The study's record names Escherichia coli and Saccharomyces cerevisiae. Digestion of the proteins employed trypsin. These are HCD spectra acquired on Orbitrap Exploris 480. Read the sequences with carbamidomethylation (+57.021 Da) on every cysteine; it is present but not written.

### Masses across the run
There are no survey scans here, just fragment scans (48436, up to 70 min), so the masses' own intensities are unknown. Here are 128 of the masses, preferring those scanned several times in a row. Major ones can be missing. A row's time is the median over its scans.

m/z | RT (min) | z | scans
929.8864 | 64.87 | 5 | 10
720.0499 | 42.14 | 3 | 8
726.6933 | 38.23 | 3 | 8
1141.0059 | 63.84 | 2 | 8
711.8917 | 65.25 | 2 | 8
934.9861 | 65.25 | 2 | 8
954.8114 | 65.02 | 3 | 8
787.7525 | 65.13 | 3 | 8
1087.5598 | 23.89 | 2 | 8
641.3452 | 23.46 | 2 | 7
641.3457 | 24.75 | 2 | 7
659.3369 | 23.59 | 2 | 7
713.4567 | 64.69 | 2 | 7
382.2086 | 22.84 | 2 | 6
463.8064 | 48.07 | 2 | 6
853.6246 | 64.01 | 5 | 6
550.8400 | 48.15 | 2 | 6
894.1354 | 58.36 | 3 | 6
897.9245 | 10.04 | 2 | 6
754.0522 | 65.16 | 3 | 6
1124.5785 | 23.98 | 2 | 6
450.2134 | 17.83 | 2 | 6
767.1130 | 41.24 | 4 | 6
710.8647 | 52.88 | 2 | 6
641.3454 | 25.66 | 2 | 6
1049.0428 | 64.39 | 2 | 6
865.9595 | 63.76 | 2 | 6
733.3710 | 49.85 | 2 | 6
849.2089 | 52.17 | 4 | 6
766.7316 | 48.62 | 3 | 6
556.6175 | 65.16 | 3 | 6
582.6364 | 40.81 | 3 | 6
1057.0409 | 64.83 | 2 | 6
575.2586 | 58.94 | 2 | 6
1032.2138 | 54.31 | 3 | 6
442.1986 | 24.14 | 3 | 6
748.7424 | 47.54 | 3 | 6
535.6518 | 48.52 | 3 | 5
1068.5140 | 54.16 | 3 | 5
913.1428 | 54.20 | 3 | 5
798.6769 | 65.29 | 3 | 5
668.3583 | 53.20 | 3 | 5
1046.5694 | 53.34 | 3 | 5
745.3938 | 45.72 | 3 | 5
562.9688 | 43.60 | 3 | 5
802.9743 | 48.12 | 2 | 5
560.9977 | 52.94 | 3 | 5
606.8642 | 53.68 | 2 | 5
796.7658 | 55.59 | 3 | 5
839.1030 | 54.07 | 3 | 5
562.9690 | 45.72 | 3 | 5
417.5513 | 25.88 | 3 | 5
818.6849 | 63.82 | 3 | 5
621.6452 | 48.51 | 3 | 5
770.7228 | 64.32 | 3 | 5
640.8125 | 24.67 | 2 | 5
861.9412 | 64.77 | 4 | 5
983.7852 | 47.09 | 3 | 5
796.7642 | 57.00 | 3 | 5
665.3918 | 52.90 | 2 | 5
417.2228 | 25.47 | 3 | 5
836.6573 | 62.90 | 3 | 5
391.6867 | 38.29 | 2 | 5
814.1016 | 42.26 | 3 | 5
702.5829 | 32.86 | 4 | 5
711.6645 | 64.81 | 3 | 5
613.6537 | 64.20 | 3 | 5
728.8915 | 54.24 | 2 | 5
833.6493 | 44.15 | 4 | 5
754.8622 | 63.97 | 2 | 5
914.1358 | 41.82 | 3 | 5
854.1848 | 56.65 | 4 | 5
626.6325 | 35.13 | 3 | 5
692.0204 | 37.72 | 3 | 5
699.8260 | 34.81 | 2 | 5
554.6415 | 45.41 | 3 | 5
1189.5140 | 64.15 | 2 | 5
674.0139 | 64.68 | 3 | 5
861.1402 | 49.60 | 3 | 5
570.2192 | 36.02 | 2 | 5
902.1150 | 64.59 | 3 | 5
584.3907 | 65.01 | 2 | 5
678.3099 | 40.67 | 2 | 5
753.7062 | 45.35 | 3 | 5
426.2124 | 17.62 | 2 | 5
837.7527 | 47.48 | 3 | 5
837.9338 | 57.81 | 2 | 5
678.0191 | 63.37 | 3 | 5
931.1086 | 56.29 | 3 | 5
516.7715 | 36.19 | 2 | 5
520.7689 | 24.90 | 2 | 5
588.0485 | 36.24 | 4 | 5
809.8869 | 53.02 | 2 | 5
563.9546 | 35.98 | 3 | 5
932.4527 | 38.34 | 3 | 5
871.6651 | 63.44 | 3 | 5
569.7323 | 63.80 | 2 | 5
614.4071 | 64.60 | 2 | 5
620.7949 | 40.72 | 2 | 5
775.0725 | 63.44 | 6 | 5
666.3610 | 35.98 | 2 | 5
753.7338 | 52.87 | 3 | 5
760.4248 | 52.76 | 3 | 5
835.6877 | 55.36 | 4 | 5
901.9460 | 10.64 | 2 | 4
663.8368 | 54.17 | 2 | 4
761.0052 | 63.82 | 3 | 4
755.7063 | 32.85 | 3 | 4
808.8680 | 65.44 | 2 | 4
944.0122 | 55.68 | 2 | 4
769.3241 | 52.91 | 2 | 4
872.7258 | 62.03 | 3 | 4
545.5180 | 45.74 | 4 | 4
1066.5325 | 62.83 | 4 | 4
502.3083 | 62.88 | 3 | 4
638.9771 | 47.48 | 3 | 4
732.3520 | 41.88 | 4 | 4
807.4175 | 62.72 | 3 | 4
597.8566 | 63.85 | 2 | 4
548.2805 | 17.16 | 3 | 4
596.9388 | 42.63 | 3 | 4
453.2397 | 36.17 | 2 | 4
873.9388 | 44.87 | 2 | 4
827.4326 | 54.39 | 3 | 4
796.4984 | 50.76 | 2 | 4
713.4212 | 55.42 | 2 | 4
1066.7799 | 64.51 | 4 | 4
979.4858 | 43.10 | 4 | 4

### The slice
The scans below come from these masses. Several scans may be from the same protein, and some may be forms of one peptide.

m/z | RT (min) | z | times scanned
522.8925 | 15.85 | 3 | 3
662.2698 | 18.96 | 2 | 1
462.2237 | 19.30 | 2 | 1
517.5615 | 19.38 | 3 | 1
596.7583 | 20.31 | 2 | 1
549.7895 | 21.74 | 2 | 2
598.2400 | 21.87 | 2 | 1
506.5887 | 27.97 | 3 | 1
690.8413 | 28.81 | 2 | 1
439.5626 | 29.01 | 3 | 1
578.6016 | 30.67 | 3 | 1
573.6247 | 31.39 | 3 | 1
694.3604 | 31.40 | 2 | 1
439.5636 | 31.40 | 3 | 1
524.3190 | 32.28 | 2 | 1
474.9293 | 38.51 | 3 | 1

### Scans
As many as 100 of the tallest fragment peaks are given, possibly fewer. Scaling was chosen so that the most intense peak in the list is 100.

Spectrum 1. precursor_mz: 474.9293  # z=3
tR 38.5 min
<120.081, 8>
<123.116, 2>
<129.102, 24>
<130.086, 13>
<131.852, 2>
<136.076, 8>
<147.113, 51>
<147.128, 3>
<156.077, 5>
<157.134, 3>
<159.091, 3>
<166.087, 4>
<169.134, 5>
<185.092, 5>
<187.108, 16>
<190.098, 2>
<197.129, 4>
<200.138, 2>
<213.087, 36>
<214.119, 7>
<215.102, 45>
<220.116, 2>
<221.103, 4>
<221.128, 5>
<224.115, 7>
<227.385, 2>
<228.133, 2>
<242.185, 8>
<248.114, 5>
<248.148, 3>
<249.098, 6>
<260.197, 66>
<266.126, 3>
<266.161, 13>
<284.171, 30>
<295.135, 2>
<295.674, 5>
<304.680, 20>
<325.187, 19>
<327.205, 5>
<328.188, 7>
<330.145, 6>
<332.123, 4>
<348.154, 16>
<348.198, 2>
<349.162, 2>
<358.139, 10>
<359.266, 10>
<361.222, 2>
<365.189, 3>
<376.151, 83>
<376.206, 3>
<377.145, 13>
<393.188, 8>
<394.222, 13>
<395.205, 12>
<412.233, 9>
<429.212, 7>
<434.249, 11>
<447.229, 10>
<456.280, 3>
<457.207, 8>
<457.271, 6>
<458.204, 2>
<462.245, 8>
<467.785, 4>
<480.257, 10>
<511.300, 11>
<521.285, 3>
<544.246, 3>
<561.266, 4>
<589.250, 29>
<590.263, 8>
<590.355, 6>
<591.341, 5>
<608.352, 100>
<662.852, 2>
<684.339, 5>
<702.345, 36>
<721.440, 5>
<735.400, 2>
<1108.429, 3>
Fragment annotation: 147.113 is y1 +K; 284.171 is y2 +H; 412.233 is y3 +Q; 511.300 is y4 +V; 608.352 is y5 +P; 304.680 is y5^2+; 721.440 is y6 +L; 361.222 is y6^2+; 213.087 is b2 +(+26)-EG; 376.151 is b3 +Y; 702.345 is b6 +VNL; 129.102 is y1-H2O; 130.086 is y1-NH3; 266.161 is y2-H2O; 394.222 is y3-H2O; 395.205 is y3-NH3; 358.139 is b3-H2O; 457.207 is b4-H2O; 684.339 is b6-H2O; 185.092 is a2; 348.154 is a3; 169.134 is PV-CO internal; 197.129 is PV internal; 200.138 is NL-CO internal; 214.119 is VN internal; 228.133 is NL internal; 266.126 is QH internal; 325.187 is PVQ internal; 327.205 is VNL internal; 462.245 is PVQH internal; 136.076 is imm(Y)
Top hit: (+26)-EGYVNLLPVQHK 90%
From: 23S rRNA (guanine(745)-N(1))-methyltransferase (rlmA, P36999)

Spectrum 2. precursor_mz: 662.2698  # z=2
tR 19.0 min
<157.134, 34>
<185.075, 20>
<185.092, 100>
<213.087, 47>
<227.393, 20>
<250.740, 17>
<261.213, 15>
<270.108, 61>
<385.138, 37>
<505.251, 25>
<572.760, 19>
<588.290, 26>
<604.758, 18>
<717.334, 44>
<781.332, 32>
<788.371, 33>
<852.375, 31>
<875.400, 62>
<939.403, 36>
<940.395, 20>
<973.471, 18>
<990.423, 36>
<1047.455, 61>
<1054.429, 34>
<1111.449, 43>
Fragment annotation: 505.251 is y4; 781.332 is y6 +EM(ox); 852.375 is y7 +A; 939.403 is y8 +S; 1054.429 is y9 +D; 1111.449 is y10 +G; 604.758 is y11^2+ +P; 213.087 is b2 +DP; 270.108 is b3 +G; 385.138 is b4 +D; 588.290 is y5-CH4SO; 717.334 is y6-CH4SO; 788.371 is y7-CH4SO; 875.400 is y8-CH4SO; 1047.455 is y10-CH4SO; 572.760 is y11-CH4SO^2+; 185.092 is a2
Top hit: DPGDSAEM(ox)MQAR 90%; DPGDSAEMM(ox)QAR 5%
Too few site-determining ions to place the modification firmly.
From: 23S rRNA (guanine(745)-N(1))-methyltransferase (rlmA, P36999)

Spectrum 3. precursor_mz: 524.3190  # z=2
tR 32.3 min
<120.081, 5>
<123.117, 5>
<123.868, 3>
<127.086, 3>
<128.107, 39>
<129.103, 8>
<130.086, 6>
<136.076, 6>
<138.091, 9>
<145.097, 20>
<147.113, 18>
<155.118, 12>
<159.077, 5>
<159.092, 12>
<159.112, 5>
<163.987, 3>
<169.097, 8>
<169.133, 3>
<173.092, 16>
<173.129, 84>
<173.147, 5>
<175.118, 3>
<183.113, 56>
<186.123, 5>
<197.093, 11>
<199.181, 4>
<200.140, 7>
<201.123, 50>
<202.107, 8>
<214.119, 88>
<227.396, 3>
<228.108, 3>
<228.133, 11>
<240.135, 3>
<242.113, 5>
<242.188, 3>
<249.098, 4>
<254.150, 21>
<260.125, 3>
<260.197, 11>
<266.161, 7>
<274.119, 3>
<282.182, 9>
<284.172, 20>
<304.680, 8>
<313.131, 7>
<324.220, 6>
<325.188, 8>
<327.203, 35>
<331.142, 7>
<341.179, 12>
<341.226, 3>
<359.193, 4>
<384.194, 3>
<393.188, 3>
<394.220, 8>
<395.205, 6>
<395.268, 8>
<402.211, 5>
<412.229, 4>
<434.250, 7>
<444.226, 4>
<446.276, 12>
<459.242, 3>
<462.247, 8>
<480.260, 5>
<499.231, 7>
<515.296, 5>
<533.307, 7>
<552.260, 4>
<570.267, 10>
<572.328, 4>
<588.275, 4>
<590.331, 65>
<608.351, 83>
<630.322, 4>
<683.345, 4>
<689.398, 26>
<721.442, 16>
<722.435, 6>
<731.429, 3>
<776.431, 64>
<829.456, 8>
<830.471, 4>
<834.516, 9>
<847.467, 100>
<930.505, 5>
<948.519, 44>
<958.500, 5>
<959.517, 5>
Compared with scan 1, the neutral mass is about 375.14 Da lighter. The peaks in common include scan 1's y1, y2, y3, y5, y5^2+ and y6. Shifted by that mass: scan 1's b6 to 327.203 (b3 here).
Fragment annotation: 147.113 is y1 +K; 284.172 is y2 +H; 412.229 is y3 +Q; 608.351 is y5 +PV; 304.680 is y5^2+; 721.442 is y6 +L; 834.516 is y7 +L; 214.119 is b2 +VN; 327.203 is b3 +L; 129.103 is y1-H2O; 130.086 is y1-NH3; 266.161 is y2-H2O; 394.220 is y3-H2O; 395.205 is y3-NH3; 197.093 is b2-NH3; 186.123 is a2; 325.188 is PVQ internal; 462.247 is PVQH internal
Top hit: VNLLPVQHK 99%
From: 23S rRNA (guanine(745)-N(1))-methyltransferase (rlmA, P36999)

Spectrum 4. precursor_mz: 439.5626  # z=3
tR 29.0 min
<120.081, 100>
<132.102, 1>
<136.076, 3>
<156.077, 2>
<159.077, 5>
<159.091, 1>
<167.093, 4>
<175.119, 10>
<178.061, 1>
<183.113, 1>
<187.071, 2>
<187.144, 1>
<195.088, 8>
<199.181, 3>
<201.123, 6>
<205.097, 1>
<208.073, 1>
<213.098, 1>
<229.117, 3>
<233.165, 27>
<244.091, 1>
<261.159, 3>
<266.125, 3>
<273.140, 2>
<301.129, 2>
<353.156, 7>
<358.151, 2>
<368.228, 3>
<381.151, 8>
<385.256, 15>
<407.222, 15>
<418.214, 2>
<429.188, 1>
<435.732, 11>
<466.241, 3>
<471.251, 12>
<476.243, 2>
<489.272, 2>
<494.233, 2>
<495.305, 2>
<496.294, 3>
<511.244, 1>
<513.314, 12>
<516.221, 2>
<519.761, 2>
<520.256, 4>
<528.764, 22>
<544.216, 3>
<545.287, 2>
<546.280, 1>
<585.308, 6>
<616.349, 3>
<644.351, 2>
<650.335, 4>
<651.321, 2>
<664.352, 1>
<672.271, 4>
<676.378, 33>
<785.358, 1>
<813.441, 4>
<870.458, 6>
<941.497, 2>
Fragment annotation: 175.119 is y1 +R; 385.256 is y3 +PL; 513.314 is y4 +Q; 676.378 is y5 +Y; 813.441 is y6 +H; 407.222 is y6^2+; 870.458 is y7 +G; 435.732 is y7^2+; 941.497 is y8 +A; 471.251 is y8^2+; 528.764 is y9^2+ +D; 585.308 is y10^2+ +L; 261.159 is b2 +FL; 368.228 is y3-NH3; 495.305 is y4-H2O; 519.761 is y9-H2O^2+; 520.256 is y9-NH3^2+; 233.165 is a2; 159.077 is DA-CO internal; 167.093 is GH-CO internal; 187.071 is DA internal; 195.088 is GH internal; 201.123 is LD-CO internal; 229.117 is LD internal; 244.091 is DAG internal; 266.125 is AGH internal; 301.129 is HY internal; 358.151 is GHY internal; 381.151 is DAGH internal; 429.188 is HYQ internal; 120.081 is imm(F); 136.076 is imm(Y)
Top hit: FLDAGHYQPLR 99%
From: 23S rRNA (guanine(745)-N(1))-methyltransferase (rlmA, P36999)

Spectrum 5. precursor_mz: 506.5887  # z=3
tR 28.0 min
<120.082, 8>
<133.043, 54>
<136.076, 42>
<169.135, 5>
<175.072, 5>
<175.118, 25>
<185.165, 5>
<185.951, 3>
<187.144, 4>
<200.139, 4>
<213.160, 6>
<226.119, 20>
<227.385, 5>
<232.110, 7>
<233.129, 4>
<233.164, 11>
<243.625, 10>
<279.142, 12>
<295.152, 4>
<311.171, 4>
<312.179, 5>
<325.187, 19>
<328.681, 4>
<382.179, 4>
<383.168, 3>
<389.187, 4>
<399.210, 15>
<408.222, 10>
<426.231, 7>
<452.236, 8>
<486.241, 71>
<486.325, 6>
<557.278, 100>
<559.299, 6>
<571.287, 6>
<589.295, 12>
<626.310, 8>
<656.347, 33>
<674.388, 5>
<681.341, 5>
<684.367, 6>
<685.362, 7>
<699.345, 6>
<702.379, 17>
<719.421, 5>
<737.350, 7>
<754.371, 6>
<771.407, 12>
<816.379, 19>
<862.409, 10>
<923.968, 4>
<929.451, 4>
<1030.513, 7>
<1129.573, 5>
Fragment annotation: 175.118 is y1 +R; 312.179 is y2 +H; 399.210 is y3 +S; 486.241 is y4 +S; 243.625 is y4^2+; 557.278 is y5 +A; 279.142 is y5^2+; 656.347 is y6 +V; 328.681 is y6^2+; 816.379 is y7 +C; 929.451 is y8 +L; 1030.513 is y9 +T; 1129.573 is y10 +V; 452.236 is y12^3+ +PQ; 389.187 is b3 +YPQ; 589.295 is b5 +VT; 702.379 is b6 +L; 862.409 is b7 +C; 295.152 is y2-NH3; 382.179 is y3-NH3; 571.287 is b5-H2O; 684.367 is b6-H2O; 685.362 is b6-NH3; 233.129 is a2; 674.388 is a6; 175.072 is SS internal; 226.119 is PQ internal; 325.187 is PQV internal; 383.168 is ASSH internal; 426.231 is PQVT internal; 699.345 is PQVTLC internal; 133.043 is imm(C(cam)); 136.076 is imm(Y)
Top hit: YPQVTLCVASSHR 99%
From: a variant or close relative of 23S rRNA (guanine(745)-N(1))-methyltransferase (rlmA, P36999)

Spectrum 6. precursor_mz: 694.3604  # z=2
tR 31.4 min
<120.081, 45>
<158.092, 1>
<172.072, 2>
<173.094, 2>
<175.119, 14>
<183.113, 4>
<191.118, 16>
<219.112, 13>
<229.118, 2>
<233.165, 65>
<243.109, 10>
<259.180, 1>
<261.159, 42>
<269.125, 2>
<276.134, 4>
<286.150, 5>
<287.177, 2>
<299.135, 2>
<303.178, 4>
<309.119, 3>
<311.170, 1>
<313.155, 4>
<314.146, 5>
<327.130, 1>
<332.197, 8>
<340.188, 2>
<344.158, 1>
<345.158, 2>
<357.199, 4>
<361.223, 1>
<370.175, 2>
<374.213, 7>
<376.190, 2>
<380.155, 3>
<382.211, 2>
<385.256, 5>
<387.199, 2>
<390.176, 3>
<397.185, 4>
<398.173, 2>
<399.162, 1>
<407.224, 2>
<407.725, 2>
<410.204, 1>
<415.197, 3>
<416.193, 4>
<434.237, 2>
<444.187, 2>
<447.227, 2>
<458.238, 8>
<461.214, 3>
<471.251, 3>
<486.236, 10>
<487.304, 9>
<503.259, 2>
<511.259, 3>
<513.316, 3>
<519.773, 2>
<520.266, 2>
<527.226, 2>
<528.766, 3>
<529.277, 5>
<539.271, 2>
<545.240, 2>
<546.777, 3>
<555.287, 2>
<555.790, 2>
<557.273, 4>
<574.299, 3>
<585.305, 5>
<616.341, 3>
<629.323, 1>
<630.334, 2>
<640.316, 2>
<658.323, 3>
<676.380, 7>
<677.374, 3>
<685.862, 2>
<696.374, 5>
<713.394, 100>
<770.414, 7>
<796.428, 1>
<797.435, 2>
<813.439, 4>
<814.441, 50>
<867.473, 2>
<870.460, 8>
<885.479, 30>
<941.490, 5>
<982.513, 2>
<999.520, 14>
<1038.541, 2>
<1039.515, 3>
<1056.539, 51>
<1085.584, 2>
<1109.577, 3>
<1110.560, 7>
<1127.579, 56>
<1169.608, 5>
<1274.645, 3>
Relative to scan 4, this peptide measures about 71.04 Da heavier. Recurring here: scan 4's y5, y6, y6^2+, y7, y8, y8^2+, y9^2+ and y10^2+. Shifted by that mass: that scan's b2 to 332.197 (b3 here).
Fragment annotation: 175.119 is y1 +R; 385.256 is y3 +PL; 513.316 is y4 +Q; 676.380 is y5 +Y; 813.439 is y6 +H; 407.224 is y6^2+; 870.460 is y7 +G; 941.490 is y8 +A; 471.251 is y8^2+; 528.766 is y9^2+ +D; 1169.608 is y10 +L; 585.305 is y10^2+; 219.112 is b2 +AF; 332.197 is b3 +L; 447.227 is b4 +D; 158.092 is y1-NH3; 557.273 is b6-H2O; 191.118 is a2; 376.190 is FLD internal; 120.081 is imm(F)
Top hit: AFLDAGHYQPLR 99%
From: 23S rRNA (guanine(745)-N(1))-methyltransferase (rlmA, P36999)
Probable co-eluting peptide: LFAGNATPELAQR, 2+, precursor 694.37. Ions: 261.159 is b2; 303.178 is y2; 374.213 is y3; 503.259 is b5; 574.299 is b6; 616.341 is y5; 713.394 is y6; 814.441 is y7; 885.479 is y8; 999.520 is y9; 1056.539 is y10; 1127.579 is y11; 1274.645 is y12

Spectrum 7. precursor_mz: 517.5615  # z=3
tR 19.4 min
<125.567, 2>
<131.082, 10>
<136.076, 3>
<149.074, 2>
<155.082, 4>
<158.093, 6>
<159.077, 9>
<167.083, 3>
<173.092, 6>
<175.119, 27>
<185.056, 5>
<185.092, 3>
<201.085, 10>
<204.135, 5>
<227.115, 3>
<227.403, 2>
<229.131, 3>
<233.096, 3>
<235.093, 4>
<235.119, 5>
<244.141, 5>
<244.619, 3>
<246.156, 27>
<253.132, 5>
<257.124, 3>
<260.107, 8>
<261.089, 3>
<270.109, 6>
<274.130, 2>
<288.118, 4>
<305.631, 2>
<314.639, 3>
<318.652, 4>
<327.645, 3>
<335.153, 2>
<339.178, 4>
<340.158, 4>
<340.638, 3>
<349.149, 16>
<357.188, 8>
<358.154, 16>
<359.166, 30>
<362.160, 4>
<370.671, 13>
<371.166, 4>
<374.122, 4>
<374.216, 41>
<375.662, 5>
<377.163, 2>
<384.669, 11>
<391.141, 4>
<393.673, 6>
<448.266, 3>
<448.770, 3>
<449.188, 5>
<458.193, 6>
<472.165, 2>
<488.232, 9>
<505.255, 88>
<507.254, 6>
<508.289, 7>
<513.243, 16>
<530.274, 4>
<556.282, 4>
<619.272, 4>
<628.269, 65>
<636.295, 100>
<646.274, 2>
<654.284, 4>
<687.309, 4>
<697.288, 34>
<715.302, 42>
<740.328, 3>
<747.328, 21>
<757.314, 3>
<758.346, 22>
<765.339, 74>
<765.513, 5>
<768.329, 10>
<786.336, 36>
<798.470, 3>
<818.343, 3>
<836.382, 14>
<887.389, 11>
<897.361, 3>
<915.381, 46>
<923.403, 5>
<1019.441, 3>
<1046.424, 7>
Fragment annotation: 175.119 is y1 +R; 246.156 is y2 +A; 374.216 is y3 +Q; 505.255 is y4 +M; 253.132 is y4^2+; 636.295 is y5 +M; 318.652 is y5^2+; 765.339 is y6 +E; 836.382 is y7 +A; 923.403 is y8 +S; 244.141 is b2 +SR; 359.166 is b3 +D; 513.243 is b5 +PG; 257.124 is b5^2+; 628.269 is b6 +D; 314.639 is b6^2+; 715.302 is b7 +S; 358.154 is b7^2+; 786.336 is b8 +A; 393.673 is b8^2+; 915.381 is b9 +E; 458.193 is b9^2+; 1046.424 is b10 +M; 158.093 is y1-NH3; 229.131 is y2-NH3; 357.188 is y3-NH3; 488.232 is y4-NH3; 244.619 is y4-NH3^2+; 619.272 is y5-NH3; 747.328 is y6-H2O; 227.115 is b2-NH3; 305.631 is b6-H2O^2+; 697.288 is b7-H2O; 349.149 is b7-H2O^2+; 768.329 is b8-H2O; 384.669 is b8-H2O^2+; 449.188 is b9-H2O^2+; 687.309 is a7; 758.346 is a8; 887.389 is a9; 131.082 is SA-CO internal; 155.082 is PG internal; 159.077 is SA internal; 173.092 is AE-CO internal; 201.085 is AE internal; 233.096 is EM-CO internal; 260.107 is MQ internal; 261.089 is EM internal; 270.109 is DPG internal; 288.118 is SAE internal
Top hit: SRDPGDSAEMMQAR 99%
From: 23S rRNA (guanine(745)-N(1))-methyltransferase (rlmA, P36999)

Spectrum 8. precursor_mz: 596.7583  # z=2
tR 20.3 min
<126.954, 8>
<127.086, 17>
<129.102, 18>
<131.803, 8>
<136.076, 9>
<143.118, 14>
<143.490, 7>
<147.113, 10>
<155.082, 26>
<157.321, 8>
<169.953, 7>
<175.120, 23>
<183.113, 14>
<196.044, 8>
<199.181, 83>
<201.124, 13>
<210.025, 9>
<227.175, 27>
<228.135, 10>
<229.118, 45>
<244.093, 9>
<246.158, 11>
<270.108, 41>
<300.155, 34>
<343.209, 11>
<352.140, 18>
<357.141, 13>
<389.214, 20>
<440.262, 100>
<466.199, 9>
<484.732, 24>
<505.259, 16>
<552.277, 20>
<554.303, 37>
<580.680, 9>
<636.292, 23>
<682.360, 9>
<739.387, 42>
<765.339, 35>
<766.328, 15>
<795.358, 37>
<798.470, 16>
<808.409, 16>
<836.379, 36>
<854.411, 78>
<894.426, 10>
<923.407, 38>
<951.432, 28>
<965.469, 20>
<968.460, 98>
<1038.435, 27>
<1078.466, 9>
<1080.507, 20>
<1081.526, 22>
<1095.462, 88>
Compared with scan 7, the neutral mass is about 358.16 Da lighter. The peaks in common include scan 7's y1, y2, y4, y5, y6, y7 and y8. Moved by the same mass: that scan's b5 to 155.082 (b2 here), b6 to 270.108 (b3 here), b7 to 357.141 (b4 here).
Fragment annotation: 175.120 is y1 +R; 246.158 is y2 +A; 505.259 is y4 +MQ; 636.292 is y5 +M; 765.339 is y6 +E; 836.379 is y7 +A; 923.407 is y8 +S; 1038.435 is y9 +D; 1095.462 is y10 +G; 155.082 is b2 +PG; 270.108 is b3 +D; 357.141 is b4 +S; 127.086 is a2
Top hit: PGDSAEMMQAR 99%
From: 23S rRNA (guanine(745)-N(1))-methyltransferase (rlmA, P36999)

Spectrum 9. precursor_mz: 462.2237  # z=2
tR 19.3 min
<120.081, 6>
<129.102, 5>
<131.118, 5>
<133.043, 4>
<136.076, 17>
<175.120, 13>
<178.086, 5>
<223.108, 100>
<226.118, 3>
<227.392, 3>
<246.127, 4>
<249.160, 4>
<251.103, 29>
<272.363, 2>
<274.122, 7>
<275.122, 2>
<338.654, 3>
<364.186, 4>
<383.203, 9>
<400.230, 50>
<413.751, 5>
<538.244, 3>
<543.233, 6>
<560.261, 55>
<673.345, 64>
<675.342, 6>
Fragment annotation: 175.120 is y1 +R; 400.230 is y3 +PQ; 560.261 is y4 +C; 673.345 is y5 +I; 251.103 is b2 +SY; 364.186 is b3 +I; 383.203 is y3-NH3; 543.233 is y4-NH3; 223.108 is a2; 226.118 is PQ internal; 246.127 is IC-CO internal; 274.122 is IC internal; 133.043 is imm(C(cam)); 136.076 is imm(Y)
Top hit: SYICPQR 95%
From: 23S rRNA (guanine(745)-N(1))-methyltransferase (rlmA, P36999)

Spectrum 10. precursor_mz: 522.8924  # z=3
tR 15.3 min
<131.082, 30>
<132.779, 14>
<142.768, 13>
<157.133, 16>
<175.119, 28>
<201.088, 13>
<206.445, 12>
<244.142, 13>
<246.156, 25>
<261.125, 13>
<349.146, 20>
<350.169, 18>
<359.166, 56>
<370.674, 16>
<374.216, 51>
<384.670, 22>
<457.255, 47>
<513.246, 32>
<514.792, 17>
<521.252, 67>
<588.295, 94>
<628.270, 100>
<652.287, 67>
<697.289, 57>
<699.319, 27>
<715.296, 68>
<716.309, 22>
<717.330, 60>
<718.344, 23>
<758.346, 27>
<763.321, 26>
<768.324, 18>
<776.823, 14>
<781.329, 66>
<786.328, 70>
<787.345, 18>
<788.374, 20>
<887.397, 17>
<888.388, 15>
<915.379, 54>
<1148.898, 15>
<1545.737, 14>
Against scan 7, the neutral mass is about 15.99 Da heavier. Shared peaks include that scan's b5, b6, b7, b8, b9, y1, y2 and y3. Shifted by that mass, divided by the ion's charge: scan 7's y4 to 521.252, y4^2+ to 261.125, y5 to 652.287, y6 to 781.329.
Fragment annotation: 175.119 is y1 +R; 246.156 is y2 +A; 374.216 is y3 +Q; 521.252 is y4 +M(ox); 261.125 is y4^2+; 652.287 is y5 +M; 781.329 is y6 +E; 244.142 is b2 +SR; 359.166 is b3 +D; 513.246 is b5 +PG; 628.270 is b6 +D; 715.296 is b7 +S; 786.328 is b8 +A; 915.379 is b9 +E; 457.255 is y4-CH4SO; 588.295 is y5-CH4SO; 717.330 is y6-CH4SO; 763.321 is y6-H2O; 788.374 is y7-CH4SO; 697.289 is b7-H2O; 349.146 is b7-H2O^2+; 768.324 is b8-H2O; 384.670 is b8-H2O^2+; 758.346 is a8; 201.088 is AE internal
Top hit: SRDPGDSAEMM(ox)QAR 98%
From: 23S rRNA (guanine(745)-N(1))-methyltransferase (rlmA, P36999)

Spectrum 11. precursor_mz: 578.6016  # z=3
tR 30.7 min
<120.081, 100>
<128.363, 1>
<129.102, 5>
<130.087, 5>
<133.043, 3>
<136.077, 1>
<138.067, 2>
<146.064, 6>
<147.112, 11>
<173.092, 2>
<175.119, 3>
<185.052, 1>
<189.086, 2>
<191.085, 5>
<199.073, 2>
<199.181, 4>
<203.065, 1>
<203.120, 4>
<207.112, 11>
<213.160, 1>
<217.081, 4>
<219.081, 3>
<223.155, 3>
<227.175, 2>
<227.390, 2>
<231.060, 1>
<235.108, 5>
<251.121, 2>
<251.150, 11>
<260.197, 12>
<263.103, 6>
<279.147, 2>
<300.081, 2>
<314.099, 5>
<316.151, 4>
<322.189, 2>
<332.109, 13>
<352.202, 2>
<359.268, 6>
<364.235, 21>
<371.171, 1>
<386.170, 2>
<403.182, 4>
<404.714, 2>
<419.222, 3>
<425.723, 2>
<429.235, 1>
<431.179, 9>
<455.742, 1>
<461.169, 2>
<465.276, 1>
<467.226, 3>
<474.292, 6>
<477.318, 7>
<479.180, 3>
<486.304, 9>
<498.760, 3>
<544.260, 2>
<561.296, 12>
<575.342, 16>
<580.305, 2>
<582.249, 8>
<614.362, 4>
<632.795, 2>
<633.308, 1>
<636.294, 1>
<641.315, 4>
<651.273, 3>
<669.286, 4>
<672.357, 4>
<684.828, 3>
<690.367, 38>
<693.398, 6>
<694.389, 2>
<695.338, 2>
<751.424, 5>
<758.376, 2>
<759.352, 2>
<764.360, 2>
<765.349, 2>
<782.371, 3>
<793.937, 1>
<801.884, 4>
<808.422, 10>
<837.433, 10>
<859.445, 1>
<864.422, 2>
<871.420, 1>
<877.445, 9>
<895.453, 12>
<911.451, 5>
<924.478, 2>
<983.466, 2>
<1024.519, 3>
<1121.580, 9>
Fragment annotation: 175.119 is y1 +R; 486.304 is y4 +PLT; 614.362 is y5 +Q; 751.424 is y6 +H; 911.451 is y7 +C; 1024.519 is y8 +L; 1121.580 is y9 +P; 561.296 is y9^2+; 641.315 is y10^2+ +C; 684.828 is y11^2+ +S; 758.376 is y12^2+ +F; 801.884 is y13^2+ +S; 219.081 is b2 +MS; 632.795 is y10-NH3^2+; 191.085 is a2; 636.294 is PLCHQ internal; 120.081 is imm(F); 133.043 is imm(C(cam))
Top hit: MSFSCPLCHQPLTR 99%
From: a variant or close relative of 23S rRNA (guanine(745)-N(1))-methyltransferase (rlmA, P36999)
Probable co-eluting peptide: IIHLTDDSFDTDVLK, 3+, precursor 577.96. Ions: 147.112 is y1; 227.175 is b2; 260.197 is y2; 359.268 is y3; 364.235 is b3; 474.292 is y4; 477.318 is b4; 575.342 is y5; 690.367 is y6; 693.398 is b6; 808.422 is b7; 837.433 is y7; 895.453 is b8

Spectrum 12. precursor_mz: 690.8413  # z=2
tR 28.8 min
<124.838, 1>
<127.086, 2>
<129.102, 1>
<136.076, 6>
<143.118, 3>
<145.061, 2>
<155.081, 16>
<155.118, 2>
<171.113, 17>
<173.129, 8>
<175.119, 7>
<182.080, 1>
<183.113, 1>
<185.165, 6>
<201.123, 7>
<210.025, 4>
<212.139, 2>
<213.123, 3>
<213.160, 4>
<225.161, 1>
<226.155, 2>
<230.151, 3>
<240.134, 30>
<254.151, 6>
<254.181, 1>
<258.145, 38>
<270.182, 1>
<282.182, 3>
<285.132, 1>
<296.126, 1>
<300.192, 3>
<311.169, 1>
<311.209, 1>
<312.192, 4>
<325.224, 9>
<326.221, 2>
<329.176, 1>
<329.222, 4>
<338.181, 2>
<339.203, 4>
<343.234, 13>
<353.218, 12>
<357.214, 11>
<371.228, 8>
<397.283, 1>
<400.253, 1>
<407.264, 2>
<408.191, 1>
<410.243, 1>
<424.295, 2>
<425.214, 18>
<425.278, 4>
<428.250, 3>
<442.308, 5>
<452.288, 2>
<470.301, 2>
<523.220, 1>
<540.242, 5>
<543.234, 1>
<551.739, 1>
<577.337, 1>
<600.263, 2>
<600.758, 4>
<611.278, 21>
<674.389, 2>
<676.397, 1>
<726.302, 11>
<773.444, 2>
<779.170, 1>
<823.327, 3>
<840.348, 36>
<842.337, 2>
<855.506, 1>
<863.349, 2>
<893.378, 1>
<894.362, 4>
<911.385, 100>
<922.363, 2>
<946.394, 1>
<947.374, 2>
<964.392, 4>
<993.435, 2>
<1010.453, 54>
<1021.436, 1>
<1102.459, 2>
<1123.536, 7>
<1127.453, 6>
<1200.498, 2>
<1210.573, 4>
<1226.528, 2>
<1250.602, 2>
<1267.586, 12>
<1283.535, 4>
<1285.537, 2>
Fragment annotation: 175.119 is y1 +R; 338.181 is y2 +Y; 425.214 is y3 +S; 540.242 is y4 +D; 611.278 is y5 +A; 726.302 is y6 +D; 840.348 is y7 +N; 911.385 is y8 +A; 1010.453 is y9 +V; 1123.536 is y10 +L; 1210.573 is y11 +S; 1267.586 is y12 +G; 171.113 is b2 +IG; 258.145 is b3 +S; 371.228 is b4 +L; 470.301 is b5 +V; 408.191 is y3-NH3; 523.220 is y4-NH3; 823.327 is y7-NH3; 893.378 is y8-H2O; 894.362 is y8-NH3; 993.435 is y9-NH3; 240.134 is b3-H2O; 353.218 is b4-H2O; 452.288 is b5-H2O; 143.118 is a2; 230.151 is a3; 343.234 is a4; 145.061 is GS internal; 173.129 is SL-CO internal; 183.113 is SL-H2O internal; 185.165 is LV-CO internal; 201.123 is SL internal; 213.160 is LV internal; 282.182 is SLV-H2O internal; 300.192 is SLV internal; 357.214 is GSLV internal; 136.076 is imm(Y)
Top hit: IGSLVANDADSYR 99%
From: Ubiquinone/menaquinone biosynthesis C-methyltransferase UbiE (ubiE, P0A888)

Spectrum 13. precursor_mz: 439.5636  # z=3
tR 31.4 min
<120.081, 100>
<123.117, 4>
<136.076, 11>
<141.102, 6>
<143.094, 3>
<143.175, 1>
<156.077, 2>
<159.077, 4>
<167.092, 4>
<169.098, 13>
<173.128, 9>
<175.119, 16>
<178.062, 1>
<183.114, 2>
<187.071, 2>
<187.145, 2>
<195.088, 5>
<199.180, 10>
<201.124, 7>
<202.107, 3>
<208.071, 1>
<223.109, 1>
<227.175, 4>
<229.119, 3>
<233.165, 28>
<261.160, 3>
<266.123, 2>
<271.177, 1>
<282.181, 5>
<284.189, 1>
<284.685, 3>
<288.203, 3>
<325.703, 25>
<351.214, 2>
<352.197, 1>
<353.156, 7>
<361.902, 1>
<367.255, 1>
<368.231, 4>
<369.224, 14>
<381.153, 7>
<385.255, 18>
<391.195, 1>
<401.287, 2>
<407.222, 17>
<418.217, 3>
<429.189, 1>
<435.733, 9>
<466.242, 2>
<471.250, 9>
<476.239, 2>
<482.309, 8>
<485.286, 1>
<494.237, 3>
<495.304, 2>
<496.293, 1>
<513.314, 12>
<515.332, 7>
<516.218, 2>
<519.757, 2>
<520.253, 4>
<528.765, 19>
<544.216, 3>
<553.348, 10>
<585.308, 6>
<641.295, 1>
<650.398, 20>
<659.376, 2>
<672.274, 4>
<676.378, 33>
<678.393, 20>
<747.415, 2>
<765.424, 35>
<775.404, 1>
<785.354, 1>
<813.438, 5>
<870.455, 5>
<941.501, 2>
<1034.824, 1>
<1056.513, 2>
The same precursor as scan 4, but 2 min later. Recurring here: that scan's y6, y6^2+, y7, y7^2+, y8, y8^2+, y9^2+ and y10^2+.
Fragment annotation: 175.119 is y1 +R; 288.203 is y2 +L; 385.255 is y3 +P; 513.314 is y4 +Q; 676.378 is y5 +Y; 813.438 is y6 +H; 407.222 is y6^2+; 870.455 is y7 +G; 435.733 is y7^2+; 941.501 is y8 +A; 471.250 is y8^2+; 1056.513 is y9 +D; 528.765 is y9^2+; 585.308 is y10^2+ +L; 261.160 is b2 +FL; 271.177 is y2-NH3; 368.231 is y3-NH3; 495.304 is y4-H2O; 496.293 is y4-NH3; 519.757 is y9-H2O^2+; 520.253 is y9-NH3^2+; 233.165 is a2; 159.077 is DA-CO internal; 167.092 is GH-CO internal; 187.071 is DA internal; 195.088 is GH internal; 201.124 is LD-CO internal; 229.119 is LD internal; 266.123 is AGH internal; 381.153 is DAGH internal; 429.189 is HYQ internal; 120.081 is imm(F); 136.076 is imm(Y)
Top hit: FLDAGHYQPLR 99%
From: 23S rRNA (guanine(745)-N(1))-methyltransferase (rlmA, P36999)

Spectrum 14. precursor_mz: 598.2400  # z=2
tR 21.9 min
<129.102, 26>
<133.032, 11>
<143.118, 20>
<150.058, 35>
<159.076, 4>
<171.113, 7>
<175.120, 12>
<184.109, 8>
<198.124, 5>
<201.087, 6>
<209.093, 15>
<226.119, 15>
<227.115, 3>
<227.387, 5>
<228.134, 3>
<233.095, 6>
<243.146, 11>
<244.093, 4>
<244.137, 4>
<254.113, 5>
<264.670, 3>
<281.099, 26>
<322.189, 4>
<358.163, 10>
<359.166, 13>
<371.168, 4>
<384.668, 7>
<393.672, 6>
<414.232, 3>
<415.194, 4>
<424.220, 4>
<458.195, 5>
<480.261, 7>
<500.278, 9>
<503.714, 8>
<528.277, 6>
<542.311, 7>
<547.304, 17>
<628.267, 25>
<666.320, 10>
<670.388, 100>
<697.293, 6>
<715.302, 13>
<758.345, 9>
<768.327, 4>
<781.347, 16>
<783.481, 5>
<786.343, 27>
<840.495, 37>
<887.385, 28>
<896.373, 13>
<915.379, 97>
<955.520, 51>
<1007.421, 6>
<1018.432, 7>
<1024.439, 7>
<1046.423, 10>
Relative to scan 7, the neutral mass is about 355.20 Da lighter. Recurring here: scan 7's b3, b6, b7, b8, b8^2+, b9, b9^2+ and b10. Moved by the same mass: scan 7's y4 to 150.058 (y1 here), y5 to 281.099 (y2 here).
Fragment annotation: 150.058 is y1 +M; 281.099 is y2 +M; 244.137 is b2 +SR; 359.166 is b3 +D; 628.267 is b6 +PGD; 715.302 is b7 +S; 786.343 is b8 +A; 393.672 is b8^2+; 915.379 is b9 +E; 458.195 is b9^2+; 1046.423 is b10 +M; 227.115 is b2-NH3; 697.293 is b7-H2O; 768.327 is b8-H2O; 384.668 is b8-H2O^2+; 758.345 is a8; 887.385 is a9; 1018.432 is a10
Top hit: SRDPGDSAEMM 99%
From: 23S rRNA (guanine(745)-N(1))-methyltransferase (rlmA, P36999)

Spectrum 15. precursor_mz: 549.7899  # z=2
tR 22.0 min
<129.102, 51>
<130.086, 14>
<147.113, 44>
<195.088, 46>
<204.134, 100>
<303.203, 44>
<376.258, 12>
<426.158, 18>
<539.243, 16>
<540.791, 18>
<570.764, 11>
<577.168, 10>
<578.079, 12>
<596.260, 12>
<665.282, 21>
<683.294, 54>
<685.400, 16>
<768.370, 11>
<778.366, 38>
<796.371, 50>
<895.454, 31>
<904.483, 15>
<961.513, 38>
Fragment annotation: 147.113 is y1 +K; 204.134 is y2 +G; 303.203 is y3 +V; 904.483 is y9; 961.513 is y10 +G; 195.088 is b2 +HG; 426.158 is b4 +CA; 539.243 is b5 +L; 596.260 is b6 +G; 683.294 is b7 +S; 796.371 is b8 +I; 895.454 is b9 +V; 129.102 is y1-H2O; 130.086 is y1-NH3; 665.282 is b7-H2O; 778.366 is b8-H2O; 540.791 is p-H2O^2+
Top hit: HGCALGSIVGK 99%
From: Cell division protein FtsA (ftsA, P0ABH2)

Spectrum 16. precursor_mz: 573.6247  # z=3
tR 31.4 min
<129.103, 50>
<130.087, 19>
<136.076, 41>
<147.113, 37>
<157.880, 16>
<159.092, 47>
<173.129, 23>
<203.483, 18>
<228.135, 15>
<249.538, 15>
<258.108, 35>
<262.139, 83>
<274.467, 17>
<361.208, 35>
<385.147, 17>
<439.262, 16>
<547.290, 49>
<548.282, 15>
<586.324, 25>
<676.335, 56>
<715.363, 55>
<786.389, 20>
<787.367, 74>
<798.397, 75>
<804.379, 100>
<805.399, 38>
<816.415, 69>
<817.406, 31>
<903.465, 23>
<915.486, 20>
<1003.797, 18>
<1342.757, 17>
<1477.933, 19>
Fragment annotation: 147.113 is y1 +K; 262.139 is y2 +D; 361.208 is y3 +V; 547.290 is y4 +W; 676.335 is y5 +E; 804.379 is y6 +Q; 903.465 is y7 +V; 586.324 is b5; 715.363 is b6 +E; 816.415 is b7 +T; 915.486 is b8 +V; 129.103 is y1-H2O; 130.087 is y1-NH3; 786.389 is y6-H2O; 787.367 is y6-NH3; 439.262 is b4-H2O; 798.397 is b7-H2O; 228.135 is LN internal; 258.108 is QE internal; 159.092 is imm(W)
Top hit: KLNTEETVQEWVDK 99%
From: Tyrosine--tRNA ligase (tyrS, P0AGK0)

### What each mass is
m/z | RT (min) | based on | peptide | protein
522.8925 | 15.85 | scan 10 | SRDPGDSAEMM(ox)QAR | rlmA
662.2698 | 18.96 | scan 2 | DPGDSAEM(ox)MQAR (site uncertain) | rlmA
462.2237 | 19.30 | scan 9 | SYICPQR | rlmA
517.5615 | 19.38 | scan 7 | SRDPGDSAEMMQAR | rlmA
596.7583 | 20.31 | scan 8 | PGDSAEMMQAR | rlmA
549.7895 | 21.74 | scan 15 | HGCALGSIVGK | ftsA
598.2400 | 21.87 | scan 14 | SRDPGDSAEMM | rlmA
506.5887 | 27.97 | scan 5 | YPQVTLCVASSHR | a variant or close relative of rlmA
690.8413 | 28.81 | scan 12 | IGSLVANDADSYR | ubiE
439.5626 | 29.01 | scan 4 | FLDAGHYQPLR | rlmA
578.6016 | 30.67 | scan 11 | MSFSCPLCHQPLTR | a variant or close relative of rlmA
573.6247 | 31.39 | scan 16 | KLNTEETVQEWVDK | tyrS
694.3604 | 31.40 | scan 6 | AFLDAGHYQPLR | rlmA
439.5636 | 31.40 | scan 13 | FLDAGHYQPLR | rlmA
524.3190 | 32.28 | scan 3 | VNLLPVQHK | rlmA
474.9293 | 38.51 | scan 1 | (+26)-EGYVNLLPVQHK | rlmA

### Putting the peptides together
- Scans 1, 2, 3, 4, 5, 6, 7, 8, 9, 10, 11, 13 and 14: 11 peptides of 23S rRNA (guanine(745)-N(1))-methyltransferase (rlmA, P36999) or of its close relatives.